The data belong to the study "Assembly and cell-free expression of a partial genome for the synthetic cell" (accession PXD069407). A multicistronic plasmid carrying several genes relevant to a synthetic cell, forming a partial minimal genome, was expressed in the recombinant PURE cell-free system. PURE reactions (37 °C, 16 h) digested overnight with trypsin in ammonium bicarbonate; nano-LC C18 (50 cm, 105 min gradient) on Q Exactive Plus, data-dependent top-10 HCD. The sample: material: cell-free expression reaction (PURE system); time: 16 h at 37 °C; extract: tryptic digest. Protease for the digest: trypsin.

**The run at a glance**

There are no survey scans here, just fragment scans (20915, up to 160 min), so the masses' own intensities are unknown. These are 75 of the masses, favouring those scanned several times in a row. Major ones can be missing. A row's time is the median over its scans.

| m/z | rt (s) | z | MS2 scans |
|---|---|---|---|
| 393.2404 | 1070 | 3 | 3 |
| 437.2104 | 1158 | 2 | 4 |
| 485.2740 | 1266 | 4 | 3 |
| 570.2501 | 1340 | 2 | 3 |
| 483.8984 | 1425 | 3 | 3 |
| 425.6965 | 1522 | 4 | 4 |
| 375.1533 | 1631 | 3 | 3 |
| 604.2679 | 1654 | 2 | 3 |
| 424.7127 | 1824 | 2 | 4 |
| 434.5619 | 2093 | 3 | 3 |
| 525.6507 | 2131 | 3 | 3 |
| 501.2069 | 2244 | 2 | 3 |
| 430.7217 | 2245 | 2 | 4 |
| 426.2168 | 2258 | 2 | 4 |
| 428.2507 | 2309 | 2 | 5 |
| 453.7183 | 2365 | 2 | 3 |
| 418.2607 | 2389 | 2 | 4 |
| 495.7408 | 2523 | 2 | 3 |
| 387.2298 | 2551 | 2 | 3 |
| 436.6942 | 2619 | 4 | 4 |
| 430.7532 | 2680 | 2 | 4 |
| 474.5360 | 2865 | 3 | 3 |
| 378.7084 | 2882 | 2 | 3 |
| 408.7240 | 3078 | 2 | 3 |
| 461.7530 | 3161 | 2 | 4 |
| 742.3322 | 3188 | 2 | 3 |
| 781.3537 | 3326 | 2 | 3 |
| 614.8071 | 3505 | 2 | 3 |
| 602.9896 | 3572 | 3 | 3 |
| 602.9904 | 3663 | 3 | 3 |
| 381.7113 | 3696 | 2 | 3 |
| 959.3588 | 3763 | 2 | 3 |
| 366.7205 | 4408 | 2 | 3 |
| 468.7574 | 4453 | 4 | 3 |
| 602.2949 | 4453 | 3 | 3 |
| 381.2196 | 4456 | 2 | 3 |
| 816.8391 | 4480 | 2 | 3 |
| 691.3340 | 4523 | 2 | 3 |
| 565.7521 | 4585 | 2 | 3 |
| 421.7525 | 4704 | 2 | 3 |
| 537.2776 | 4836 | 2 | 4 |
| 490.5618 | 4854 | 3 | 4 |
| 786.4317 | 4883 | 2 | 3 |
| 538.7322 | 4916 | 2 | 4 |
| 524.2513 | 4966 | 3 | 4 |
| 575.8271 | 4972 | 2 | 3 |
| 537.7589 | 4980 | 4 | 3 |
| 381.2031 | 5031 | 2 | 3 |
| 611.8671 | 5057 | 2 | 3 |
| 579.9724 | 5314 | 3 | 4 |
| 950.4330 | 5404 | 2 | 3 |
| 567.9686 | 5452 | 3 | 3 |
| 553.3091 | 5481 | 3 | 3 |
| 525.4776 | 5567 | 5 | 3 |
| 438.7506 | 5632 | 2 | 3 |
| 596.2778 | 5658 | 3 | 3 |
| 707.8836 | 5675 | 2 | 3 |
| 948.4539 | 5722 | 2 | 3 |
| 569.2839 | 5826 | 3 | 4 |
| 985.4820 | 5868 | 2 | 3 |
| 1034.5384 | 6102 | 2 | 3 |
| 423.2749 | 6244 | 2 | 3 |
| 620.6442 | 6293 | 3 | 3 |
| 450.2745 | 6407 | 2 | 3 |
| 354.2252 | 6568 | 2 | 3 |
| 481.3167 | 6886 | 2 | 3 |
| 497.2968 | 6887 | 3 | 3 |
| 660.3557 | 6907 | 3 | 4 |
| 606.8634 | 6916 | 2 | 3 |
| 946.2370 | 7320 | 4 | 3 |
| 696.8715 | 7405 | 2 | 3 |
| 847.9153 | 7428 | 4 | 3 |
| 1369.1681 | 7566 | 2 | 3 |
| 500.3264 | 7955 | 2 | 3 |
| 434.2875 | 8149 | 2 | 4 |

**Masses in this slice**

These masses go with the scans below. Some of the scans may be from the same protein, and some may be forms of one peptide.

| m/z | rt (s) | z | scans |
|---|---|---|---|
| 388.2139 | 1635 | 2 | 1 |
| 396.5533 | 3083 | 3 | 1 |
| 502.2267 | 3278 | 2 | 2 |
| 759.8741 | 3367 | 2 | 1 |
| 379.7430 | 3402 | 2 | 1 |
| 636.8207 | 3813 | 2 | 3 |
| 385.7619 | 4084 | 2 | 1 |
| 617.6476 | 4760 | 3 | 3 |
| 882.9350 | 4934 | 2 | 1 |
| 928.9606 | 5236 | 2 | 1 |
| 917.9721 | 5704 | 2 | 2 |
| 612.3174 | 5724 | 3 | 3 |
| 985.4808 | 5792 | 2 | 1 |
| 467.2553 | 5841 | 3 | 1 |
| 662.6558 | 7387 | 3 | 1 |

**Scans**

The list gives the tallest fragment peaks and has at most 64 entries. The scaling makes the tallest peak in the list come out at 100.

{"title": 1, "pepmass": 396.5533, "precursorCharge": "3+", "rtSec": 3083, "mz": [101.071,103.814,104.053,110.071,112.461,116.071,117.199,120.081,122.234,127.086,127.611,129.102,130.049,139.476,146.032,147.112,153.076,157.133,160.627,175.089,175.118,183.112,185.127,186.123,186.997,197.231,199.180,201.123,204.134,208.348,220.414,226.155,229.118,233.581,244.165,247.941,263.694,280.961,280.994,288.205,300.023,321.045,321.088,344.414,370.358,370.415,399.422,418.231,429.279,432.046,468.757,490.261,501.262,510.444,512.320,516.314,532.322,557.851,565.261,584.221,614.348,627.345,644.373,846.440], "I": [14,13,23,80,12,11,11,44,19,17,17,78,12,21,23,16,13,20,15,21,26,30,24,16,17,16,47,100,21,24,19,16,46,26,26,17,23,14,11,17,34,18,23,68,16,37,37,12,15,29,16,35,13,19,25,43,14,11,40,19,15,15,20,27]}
Putative peptide: LDIAMQSGKPK, near certain, 99%
Protein: Elongation factor Ts (tsf, P0A6P3, Escherichia coli)
Peaks accounted for: {"y1": 147.112, "y2": 244.165, "y4": 429.279, "y5": 516.314, "y6": 644.373, "y8": 846.440, "b2": 229.118, "y1-H2O": 129.102, "y2-H2O": 226.155, "y6-NH3": 627.345, "a2": 201.123, "immonium Q": 101.071, "immonium M": 104.053}

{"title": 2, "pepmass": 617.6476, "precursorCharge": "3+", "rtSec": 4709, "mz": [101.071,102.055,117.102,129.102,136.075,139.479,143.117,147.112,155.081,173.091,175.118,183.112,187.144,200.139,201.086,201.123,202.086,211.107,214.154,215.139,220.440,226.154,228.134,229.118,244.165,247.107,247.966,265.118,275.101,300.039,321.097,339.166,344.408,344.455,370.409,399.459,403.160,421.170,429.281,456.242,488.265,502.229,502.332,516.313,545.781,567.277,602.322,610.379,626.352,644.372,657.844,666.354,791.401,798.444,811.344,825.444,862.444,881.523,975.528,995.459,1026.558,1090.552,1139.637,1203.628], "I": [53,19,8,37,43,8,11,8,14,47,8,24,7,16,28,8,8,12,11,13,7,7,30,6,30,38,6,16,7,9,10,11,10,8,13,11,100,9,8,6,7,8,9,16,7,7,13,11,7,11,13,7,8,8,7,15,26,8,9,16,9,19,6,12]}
Against scan 1, this peptide measures about 663.28 Da heavier. Shared peaks include scan 1's y1, y2, y4, y5 and y6.
Putative peptide: EYQVQLDIAM(+15.99)QSGKPK, near certain, 99%
Protein: Elongation factor Ts (tsf, P0A6P3, Escherichia coli)
Peaks accounted for: {"y1": 147.112, "y2": 244.165, "y4": 429.281, "y5": 516.313, "y6": 644.372, "y7": 791.401, "y8": 862.444, "y9": 975.528, "y9++": 488.265, "y10": 1090.552, "y10++": 545.781, "y11": 1203.628, "y11++": 602.322, "y12++": 666.354, "b3": 421.170, "y1-H2O": 129.102, "y2-H2O": 226.154, "y8-CH4SO": 798.444, "y10-CH4SO": 1026.558, "y11-CH4SO": 1139.637, "y12-NH3++": 657.844, "b2-H2O": 275.101, "b3-H2O": 403.160, "b4-H2O": 502.229, "a1": 102.055, "a2": 265.118, "int(QV-CO)": 200.139, "int(LD-CO)": 201.123, "int(QV)": 228.134, "int(LD)": 229.118, "int(VQLD)": 456.242, "immonium Q": 101.071, "immonium Y": 136.075}

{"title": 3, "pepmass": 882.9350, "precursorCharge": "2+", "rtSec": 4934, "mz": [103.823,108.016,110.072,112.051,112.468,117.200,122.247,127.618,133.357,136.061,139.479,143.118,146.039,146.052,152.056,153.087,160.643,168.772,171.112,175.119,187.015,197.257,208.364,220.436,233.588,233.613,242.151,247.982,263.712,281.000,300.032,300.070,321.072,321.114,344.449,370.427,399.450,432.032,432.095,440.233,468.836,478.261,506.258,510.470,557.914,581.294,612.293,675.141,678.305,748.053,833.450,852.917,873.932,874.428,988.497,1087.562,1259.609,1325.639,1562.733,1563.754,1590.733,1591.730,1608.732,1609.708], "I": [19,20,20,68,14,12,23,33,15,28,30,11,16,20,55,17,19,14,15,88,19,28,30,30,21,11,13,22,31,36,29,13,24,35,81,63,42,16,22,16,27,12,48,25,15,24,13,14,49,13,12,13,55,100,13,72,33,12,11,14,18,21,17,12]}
Putative peptide: VAALEGDVLGSYQHGAR and a sodium ion in place of a proton (+21.982 Da), position not fixed by the fragments, toss-up, 40%
Protein: Elongation factor Ts (tsf, P0A6P3, Escherichia coli), if the peptide is right
Peaks accounted for: {"y1": 175.119, "y4": 440.233, "y9": 988.497, "y10": 1087.562, "y12": 1259.609, "b2": 171.112, "b3": 242.151, "b5": 506.258, "b7": 678.305, "b13": 1325.639, "b16": 1590.733, "a2": 143.118, "a5": 478.261, "parent-H2O++": 873.932, "parent-NH3++": 874.428, "immonium H": 110.072, "b16 M+1": 1591.730}

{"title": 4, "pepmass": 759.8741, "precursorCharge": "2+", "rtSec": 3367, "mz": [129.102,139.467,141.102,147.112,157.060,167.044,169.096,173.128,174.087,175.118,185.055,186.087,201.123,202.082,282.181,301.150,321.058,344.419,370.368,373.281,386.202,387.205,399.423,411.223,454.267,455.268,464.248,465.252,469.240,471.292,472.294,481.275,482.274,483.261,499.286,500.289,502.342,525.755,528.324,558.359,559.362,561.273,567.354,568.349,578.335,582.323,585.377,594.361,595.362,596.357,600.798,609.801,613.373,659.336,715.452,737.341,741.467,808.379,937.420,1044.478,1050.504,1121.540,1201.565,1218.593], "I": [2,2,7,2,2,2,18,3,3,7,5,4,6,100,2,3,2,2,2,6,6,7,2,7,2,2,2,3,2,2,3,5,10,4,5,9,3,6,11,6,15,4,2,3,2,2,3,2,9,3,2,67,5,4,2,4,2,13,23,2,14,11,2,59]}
Putative peptide: not identified

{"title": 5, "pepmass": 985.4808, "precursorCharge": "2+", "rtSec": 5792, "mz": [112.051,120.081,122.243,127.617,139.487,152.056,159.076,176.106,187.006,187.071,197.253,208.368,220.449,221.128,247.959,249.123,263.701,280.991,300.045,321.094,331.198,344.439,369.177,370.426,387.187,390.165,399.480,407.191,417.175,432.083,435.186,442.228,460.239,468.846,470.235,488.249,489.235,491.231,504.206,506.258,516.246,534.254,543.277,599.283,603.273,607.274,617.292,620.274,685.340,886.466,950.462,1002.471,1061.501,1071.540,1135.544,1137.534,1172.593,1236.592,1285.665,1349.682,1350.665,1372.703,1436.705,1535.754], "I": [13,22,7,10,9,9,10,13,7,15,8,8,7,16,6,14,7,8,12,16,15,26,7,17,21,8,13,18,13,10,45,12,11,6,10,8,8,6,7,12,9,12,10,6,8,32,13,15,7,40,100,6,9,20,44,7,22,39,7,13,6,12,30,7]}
Putative peptide: FTGEVSLTGQPFVM(+15.99)EPSK, near certain, 99%
Protein: Elongation factor Ts (tsf, P0A6P3, Escherichia coli)
Peaks accounted for: {"y3": 331.198, "y4": 460.239, "y5": 607.274, "y8": 950.462, "y10": 1135.544, "y11": 1236.592, "y12": 1349.682, "y13": 1436.705, "b2": 249.123, "b4": 435.186, "b5": 534.254, "y4-H2O": 442.228, "y5-CH4SO": 543.277, "y8-CH4SO": 886.466, "y9-NH3": 1061.501, "y10-CH4SO": 1071.540, "y11-CH4SO": 1172.593, "y13-CH4SO": 1372.703, "b4-H2O": 417.175, "b5-H2O": 516.246, "b6-H2O": 603.273, "a2": 221.128, "a4": 407.191, "a5": 506.258, "int(TG)": 159.076, "int(GE)": 187.071, "int(TGEV)": 387.187, "int(PFVM(+15.99))": 491.231, "int(PFVM(+15.99)E)": 620.274, "immonium F": 120.081}

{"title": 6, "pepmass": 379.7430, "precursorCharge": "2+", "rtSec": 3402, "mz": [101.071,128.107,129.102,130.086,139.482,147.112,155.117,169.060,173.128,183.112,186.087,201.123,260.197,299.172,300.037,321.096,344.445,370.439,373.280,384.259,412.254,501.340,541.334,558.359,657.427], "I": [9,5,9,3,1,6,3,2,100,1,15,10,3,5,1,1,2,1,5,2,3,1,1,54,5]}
Putative peptide: TVGQLLK, near certain, 99%
Protein: Elongation factor Ts (tsf, P0A6P3, Escherichia coli) (or a close relative)
Peaks accounted for: {"y1": 147.112, "y2": 260.197, "y3": 373.280, "y4": 501.340, "y5": 558.359, "y6": 657.427, "b2": 201.123, "y1-H2O": 129.102, "y1-NH3": 130.086, "y5-NH3": 541.334, "b2-H2O": 183.112, "a2": 173.128, "int(GQ)": 186.087, "int(GQL)": 299.172, "int(GQLL)": 412.254, "immonium Q": 101.071}

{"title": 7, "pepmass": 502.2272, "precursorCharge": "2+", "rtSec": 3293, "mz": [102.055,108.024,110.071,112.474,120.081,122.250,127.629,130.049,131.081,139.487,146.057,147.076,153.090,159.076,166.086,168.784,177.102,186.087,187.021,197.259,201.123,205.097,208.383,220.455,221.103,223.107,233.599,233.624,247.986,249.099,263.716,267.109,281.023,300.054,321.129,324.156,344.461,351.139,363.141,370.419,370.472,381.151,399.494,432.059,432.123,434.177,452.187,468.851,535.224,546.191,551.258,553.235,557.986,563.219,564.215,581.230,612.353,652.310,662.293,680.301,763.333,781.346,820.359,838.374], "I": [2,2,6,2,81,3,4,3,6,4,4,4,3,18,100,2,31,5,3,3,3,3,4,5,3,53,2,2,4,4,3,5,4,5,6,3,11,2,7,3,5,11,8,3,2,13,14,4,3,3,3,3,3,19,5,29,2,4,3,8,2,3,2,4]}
Putative peptide: EHNAEVTGF, near certain, 99%
Protein: Elongation factor Ts (tsf, P0A6P3, Escherichia coli)
Peaks accounted for: {"y1": 166.086, "y2": 223.107, "y3": 324.156, "b2": 267.109, "b3": 381.151, "b4": 452.187, "b5": 581.230, "b6": 680.301, "b7": 781.346, "b8": 838.374, "y2-H2O": 205.097, "b2-H2O": 249.099, "b3-H2O": 363.141, "b4-H2O": 434.177, "b5-H2O": 563.219, "b6-H2O": 662.293, "b7-H2O": 763.333, "b8-H2O": 820.359, "a1": 102.055, "a5": 553.235, "int(TG-CO)": 131.081, "int(TG)": 159.076, "int(NA)": 186.087, "int(VT)": 201.123, "immonium H": 110.071, "immonium F": 120.081}

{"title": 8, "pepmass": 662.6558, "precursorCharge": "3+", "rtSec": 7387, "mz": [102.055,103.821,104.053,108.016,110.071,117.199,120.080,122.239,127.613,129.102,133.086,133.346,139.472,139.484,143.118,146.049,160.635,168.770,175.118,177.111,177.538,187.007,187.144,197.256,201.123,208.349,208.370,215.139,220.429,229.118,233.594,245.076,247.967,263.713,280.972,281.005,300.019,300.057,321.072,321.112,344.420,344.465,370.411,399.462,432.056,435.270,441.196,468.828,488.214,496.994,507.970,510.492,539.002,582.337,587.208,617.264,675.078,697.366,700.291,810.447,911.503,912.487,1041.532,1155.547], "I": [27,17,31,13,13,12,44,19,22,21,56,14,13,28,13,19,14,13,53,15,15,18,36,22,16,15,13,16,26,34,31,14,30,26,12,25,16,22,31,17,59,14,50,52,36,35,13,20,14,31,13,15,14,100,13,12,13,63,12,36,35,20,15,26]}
Putative peptide: IDMQETIDETLDFFLR, near certain, 99%
Protein: Bifunctional polymyxin resistance protein ArnA (arnA, P77398, Escherichia coli)
Peaks accounted for: {"y1": 175.118, "y3": 435.270, "y4": 582.337, "y5": 697.366, "y6": 810.447, "y7": 911.503, "y9": 1155.547, "b2": 229.118, "b4": 488.214, "b5": 617.264, "b6-H2O": 700.291, "a2": 201.123, "immonium E": 102.055, "immonium M": 104.053, "immonium F": 120.080}

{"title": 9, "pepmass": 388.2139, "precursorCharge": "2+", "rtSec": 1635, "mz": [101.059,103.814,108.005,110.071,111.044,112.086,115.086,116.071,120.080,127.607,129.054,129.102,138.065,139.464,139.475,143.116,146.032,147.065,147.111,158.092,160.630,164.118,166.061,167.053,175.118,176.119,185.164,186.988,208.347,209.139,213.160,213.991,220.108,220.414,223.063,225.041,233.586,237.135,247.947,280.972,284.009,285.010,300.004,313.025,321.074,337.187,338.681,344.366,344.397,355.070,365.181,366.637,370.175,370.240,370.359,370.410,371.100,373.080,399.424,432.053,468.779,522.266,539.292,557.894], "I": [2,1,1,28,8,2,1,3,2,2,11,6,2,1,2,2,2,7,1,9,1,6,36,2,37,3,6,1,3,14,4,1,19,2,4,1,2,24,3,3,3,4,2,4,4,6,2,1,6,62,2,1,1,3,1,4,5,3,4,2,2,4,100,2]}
Putative peptide: VHPHASK, likely, 70%
Protein: Bifunctional polymyxin resistance protein ArnA (arnA, P77398, Escherichia coli), if the peptide is right
Peaks accounted for: {"y1": 147.111, "y5": 539.292, "y6++": 338.681, "b2": 237.135, "y1-H2O": 129.102, "y5-NH3": 522.266, "a2": 209.139, "immonium H": 110.071}

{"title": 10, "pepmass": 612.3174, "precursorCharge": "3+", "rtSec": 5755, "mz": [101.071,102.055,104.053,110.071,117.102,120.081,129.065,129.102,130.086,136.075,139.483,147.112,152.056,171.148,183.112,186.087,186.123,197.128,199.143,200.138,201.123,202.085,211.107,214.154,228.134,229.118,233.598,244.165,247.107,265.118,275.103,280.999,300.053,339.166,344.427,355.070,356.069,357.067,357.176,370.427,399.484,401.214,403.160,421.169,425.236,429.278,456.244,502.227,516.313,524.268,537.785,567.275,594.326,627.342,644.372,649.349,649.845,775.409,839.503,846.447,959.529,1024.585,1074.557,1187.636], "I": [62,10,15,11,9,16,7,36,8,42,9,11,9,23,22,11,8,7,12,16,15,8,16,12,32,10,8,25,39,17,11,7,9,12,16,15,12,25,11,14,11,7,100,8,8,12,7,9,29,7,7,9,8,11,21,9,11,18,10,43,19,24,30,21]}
Against scan 2, the neutral mass is about 15.99 Da lighter. The peaks in common include that scan's b3, y1, y2, y4, y5 and y6. Shifted by that mass, divided by the ion's charge: scan 2's y7 to 775.409, y8 to 846.447, y9 to 959.529, y10 to 1074.557, y10++ to 537.785.
Putative peptide: EYQVQLDIAMQSGKPK, near certain, 99%
Protein: Elongation factor Ts (tsf, P0A6P3, Escherichia coli)
Peaks accounted for: {"y1": 147.112, "y2": 244.165, "y4": 429.278, "y5": 516.313, "y6": 644.372, "y7": 775.409, "y8": 846.447, "y9": 959.529, "y10": 1074.557, "y10++": 537.785, "y11": 1187.636, "y11++": 594.326, "b3": 421.169, "y1-H2O": 129.102, "y1-NH3": 130.086, "y6-NH3": 627.342, "y12-H2O++": 649.349, "y12-NH3++": 649.845, "b2-H2O": 275.103, "b3-H2O": 403.160, "b4-H2O": 502.227, "a1": 102.055, "a2": 265.118, "int(GK)": 186.123, "int(QV-CO)": 200.138, "int(LD-CO)": 201.123, "int(QV)": 228.134, "int(LD)": 229.118, "int(QLD)": 357.176, "int(QSGK)": 401.214, "int(VQLD)": 456.244, "immonium Q": 101.071, "immonium M": 104.053, "immonium Y": 136.075}

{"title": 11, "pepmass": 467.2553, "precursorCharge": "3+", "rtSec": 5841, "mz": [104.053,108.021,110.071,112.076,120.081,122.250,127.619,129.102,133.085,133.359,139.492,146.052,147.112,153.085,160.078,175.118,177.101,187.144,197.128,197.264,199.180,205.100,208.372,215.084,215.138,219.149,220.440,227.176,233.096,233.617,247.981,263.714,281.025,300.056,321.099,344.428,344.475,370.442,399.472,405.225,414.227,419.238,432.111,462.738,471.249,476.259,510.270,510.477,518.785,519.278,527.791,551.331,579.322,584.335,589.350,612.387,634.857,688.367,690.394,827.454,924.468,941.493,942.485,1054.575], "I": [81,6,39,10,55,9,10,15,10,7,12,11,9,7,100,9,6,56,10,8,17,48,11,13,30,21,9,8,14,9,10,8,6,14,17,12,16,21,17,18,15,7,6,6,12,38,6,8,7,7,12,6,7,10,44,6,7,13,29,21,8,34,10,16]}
Putative peptide: MTILNHTLGFPR, near certain, 99%
Protein: 5-methyltetrahydropteroyltriglutamate--homocysteine methyltransferase (metE, Q8X8L5, Escherichia coli)
Peaks accounted for: {"y1": 175.118, "y3": 419.238, "y4": 476.259, "y5": 589.350, "y6": 690.394, "y7": 827.454, "y7++": 414.227, "y8": 941.493, "y8++": 471.249, "y9": 1054.575, "y9++": 527.791, "y10++": 584.335, "y11++": 634.857, "b2": 233.096, "y7-H2O++": 405.225, "y8-NH3": 924.468, "y8-NH3++": 462.738, "y9-H2O++": 518.785, "y9-NH3++": 519.278, "b2-H2O": 215.084, "a2": 205.100, "int(TI-CO)": 187.144, "int(TI-H2O)": 197.128, "int(IL-CO)": 199.180, "int(TI)": 215.138, "int(IL)": 227.176, "immonium M": 104.053, "immonium H": 110.071, "immonium F": 120.081}

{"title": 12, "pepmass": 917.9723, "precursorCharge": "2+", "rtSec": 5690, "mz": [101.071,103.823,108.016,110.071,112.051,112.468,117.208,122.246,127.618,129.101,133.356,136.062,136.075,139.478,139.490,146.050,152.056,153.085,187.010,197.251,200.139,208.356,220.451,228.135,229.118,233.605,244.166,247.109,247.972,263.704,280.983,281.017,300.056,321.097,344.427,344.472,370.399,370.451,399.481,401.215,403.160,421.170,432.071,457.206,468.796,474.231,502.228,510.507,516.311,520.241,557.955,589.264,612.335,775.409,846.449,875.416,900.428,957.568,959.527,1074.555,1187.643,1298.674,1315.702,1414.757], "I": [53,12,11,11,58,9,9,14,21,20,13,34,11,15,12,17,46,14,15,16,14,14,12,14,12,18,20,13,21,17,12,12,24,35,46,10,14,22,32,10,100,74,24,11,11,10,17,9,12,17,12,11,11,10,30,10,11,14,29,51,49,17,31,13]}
The same neutral mass as scan 10, at another charge. The peaks in common include that scan's b3, y2, y5, y7, y8, y9, y10 and y11.
Putative peptide: EYQVQLDIAMQSGKPK, near certain, 99%
Protein: Elongation factor Ts (tsf, P0A6P3, Escherichia coli)
Peaks accounted for: {"y2": 244.166, "y5": 516.311, "y7": 775.409, "y8": 846.449, "y9": 959.527, "y10": 1074.555, "y11": 1187.643, "y12": 1315.702, "y13": 1414.757, "b3": 421.170, "b4": 520.241, "y1-H2O": 129.101, "y12-NH3": 1298.674, "b3-H2O": 403.160, "b4-H2O": 502.228, "int(QSGK)": 401.215, "immonium Q": 101.071, "immonium Y": 136.075}

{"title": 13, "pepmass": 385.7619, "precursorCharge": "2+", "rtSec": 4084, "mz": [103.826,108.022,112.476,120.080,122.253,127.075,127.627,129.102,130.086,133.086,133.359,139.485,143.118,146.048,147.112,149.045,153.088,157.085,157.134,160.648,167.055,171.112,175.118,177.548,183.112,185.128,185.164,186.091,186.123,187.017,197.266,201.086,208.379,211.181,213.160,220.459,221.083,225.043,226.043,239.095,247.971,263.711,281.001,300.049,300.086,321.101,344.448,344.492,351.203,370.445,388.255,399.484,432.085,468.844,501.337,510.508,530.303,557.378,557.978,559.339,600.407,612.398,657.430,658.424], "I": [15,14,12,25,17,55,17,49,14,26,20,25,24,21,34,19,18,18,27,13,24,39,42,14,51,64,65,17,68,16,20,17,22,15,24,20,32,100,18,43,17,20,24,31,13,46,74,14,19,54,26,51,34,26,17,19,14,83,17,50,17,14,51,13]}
Putative peptide: IGVLVAAK, very likely, 90%
Protein: Elongation factor Ts (tsf, P0A6P3, Escherichia coli)
Peaks accounted for: {"y1": 147.112, "y4": 388.255, "y5": 501.337, "y6": 600.407, "y7": 657.430, "b2": 171.112, "y1-H2O": 129.102, "y1-NH3": 130.086, "a2": 143.118}

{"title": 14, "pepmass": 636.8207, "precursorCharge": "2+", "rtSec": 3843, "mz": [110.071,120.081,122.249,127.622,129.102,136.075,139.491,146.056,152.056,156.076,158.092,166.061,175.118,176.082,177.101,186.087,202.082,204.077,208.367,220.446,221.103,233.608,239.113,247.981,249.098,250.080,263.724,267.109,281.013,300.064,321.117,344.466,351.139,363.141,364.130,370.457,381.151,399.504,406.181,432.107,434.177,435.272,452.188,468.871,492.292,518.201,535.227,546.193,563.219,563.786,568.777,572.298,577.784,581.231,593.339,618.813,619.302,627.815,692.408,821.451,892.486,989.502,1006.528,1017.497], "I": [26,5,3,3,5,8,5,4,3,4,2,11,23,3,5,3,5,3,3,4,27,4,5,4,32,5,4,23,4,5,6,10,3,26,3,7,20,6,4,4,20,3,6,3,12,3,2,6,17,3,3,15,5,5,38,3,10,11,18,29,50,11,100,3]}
Compared with scan 7, the neutral mass is about 269.19 Da heavier. The peaks in common include scan 7's b2, b3, b4 and b5. Moved by the same mass: scan 7's y1 to 435.272 (y3 here), y2 to 492.292 (y4 here), y3 to 593.339 (y5 here).
Putative peptide: EHNAEVTGFIR, near certain, 99%
Protein: Elongation factor Ts (tsf, P0A6P3, Escherichia coli)
Peaks accounted for: {"y1": 175.118, "y3": 435.272, "y4": 492.292, "y5": 593.339, "y6": 692.408, "y7": 821.451, "y8": 892.486, "y9": 1006.528, "y10++": 572.298, "b2": 267.109, "b3": 381.151, "b4": 452.188, "b5": 581.231, "y1-NH3": 158.092, "y9-NH3": 989.502, "y10-NH3++": 563.786, "b2-H2O": 249.098, "b3-H2O": 363.141, "b4-H2O": 434.177, "b5-H2O": 563.219, "a2": 239.113, "parent-H2O++": 627.815, "int(NA)": 186.087, "immonium H": 110.071, "immonium F": 120.081}

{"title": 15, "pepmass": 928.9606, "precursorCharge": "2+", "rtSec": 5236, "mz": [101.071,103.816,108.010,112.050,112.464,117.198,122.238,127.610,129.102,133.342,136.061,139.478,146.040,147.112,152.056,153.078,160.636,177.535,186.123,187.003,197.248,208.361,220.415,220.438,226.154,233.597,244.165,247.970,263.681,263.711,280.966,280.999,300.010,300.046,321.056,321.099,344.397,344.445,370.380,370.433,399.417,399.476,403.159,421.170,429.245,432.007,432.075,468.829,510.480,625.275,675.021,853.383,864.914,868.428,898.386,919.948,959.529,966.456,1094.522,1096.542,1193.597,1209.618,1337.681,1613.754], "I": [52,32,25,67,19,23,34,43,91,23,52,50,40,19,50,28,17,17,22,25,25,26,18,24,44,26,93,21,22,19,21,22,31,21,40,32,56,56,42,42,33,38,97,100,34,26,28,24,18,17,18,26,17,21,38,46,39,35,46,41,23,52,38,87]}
Putative peptide: EYQVQLDIAMQSGKPK, carrying a sodium ion in place of a proton (+21.982 Da) at an undetermined site, toss-up, 40%
Protein: Elongation factor Ts (tsf, P0A6P3, Escherichia coli), if the peptide is right
Peaks accounted for: {"y1": 147.112, "y2": 244.165, "y9": 959.529, "y10": 1096.542, "y11": 1209.618, "y12": 1337.681, "b3": 421.170, "b7": 898.386, "b14": 1613.754, "y1-H2O": 129.102, "y2-H2O": 226.154, "b3-H2O": 403.159, "parent-H2O++": 919.948, "immonium Q": 101.071}

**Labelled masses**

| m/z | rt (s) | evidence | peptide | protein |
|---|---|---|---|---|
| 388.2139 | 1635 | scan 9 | VHPHASK (uncertain) | arnA, if the peptide is right |
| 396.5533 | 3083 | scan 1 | LDIAMQSGKPK | tsf |
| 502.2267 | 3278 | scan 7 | EHNAEVTGF | tsf |
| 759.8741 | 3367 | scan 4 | no label | - |
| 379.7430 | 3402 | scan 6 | TVGQLLK | tsf (or a close relative) |
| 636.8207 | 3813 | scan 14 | EHNAEVTGFIR | tsf |
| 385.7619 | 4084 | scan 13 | IGVLVAAK | tsf |
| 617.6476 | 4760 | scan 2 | EYQVQLDIAM(+15.99)QSGKPK | tsf |
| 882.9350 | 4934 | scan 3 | VAALEGDVLGSYQHGAR with a sodium ion in place of a proton (+21.982 Da); the site is not settled (only a guess) | tsf, if the peptide is right |
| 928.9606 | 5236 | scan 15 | EYQVQLDIAMQSGKPK with a sodium ion in place of a proton (+21.982 Da) (unlocalised) (only a guess) | tsf, if the peptide is right |
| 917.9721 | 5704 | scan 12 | EYQVQLDIAMQSGKPK | tsf |
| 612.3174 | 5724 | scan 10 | EYQVQLDIAMQSGKPK | tsf |
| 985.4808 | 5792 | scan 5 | FTGEVSLTGQPFVM(+15.99)EPSK | tsf |
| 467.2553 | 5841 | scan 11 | MTILNHTLGFPR | metE |
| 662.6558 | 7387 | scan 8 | IDMQETIDETLDFFLR | arnA |

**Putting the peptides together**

- Scans 1, 2, 5, 6, 7, 10, 12, 13 and 14: 7 peptides of Elongation factor Ts (tsf, P0A6P3, Escherichia coli). These scans cover residues 152-159, 194-209 and 223-258 of its 283 residues. 1 of the peptides could also come from a close relative. Scans 3 and 15 may belong here too.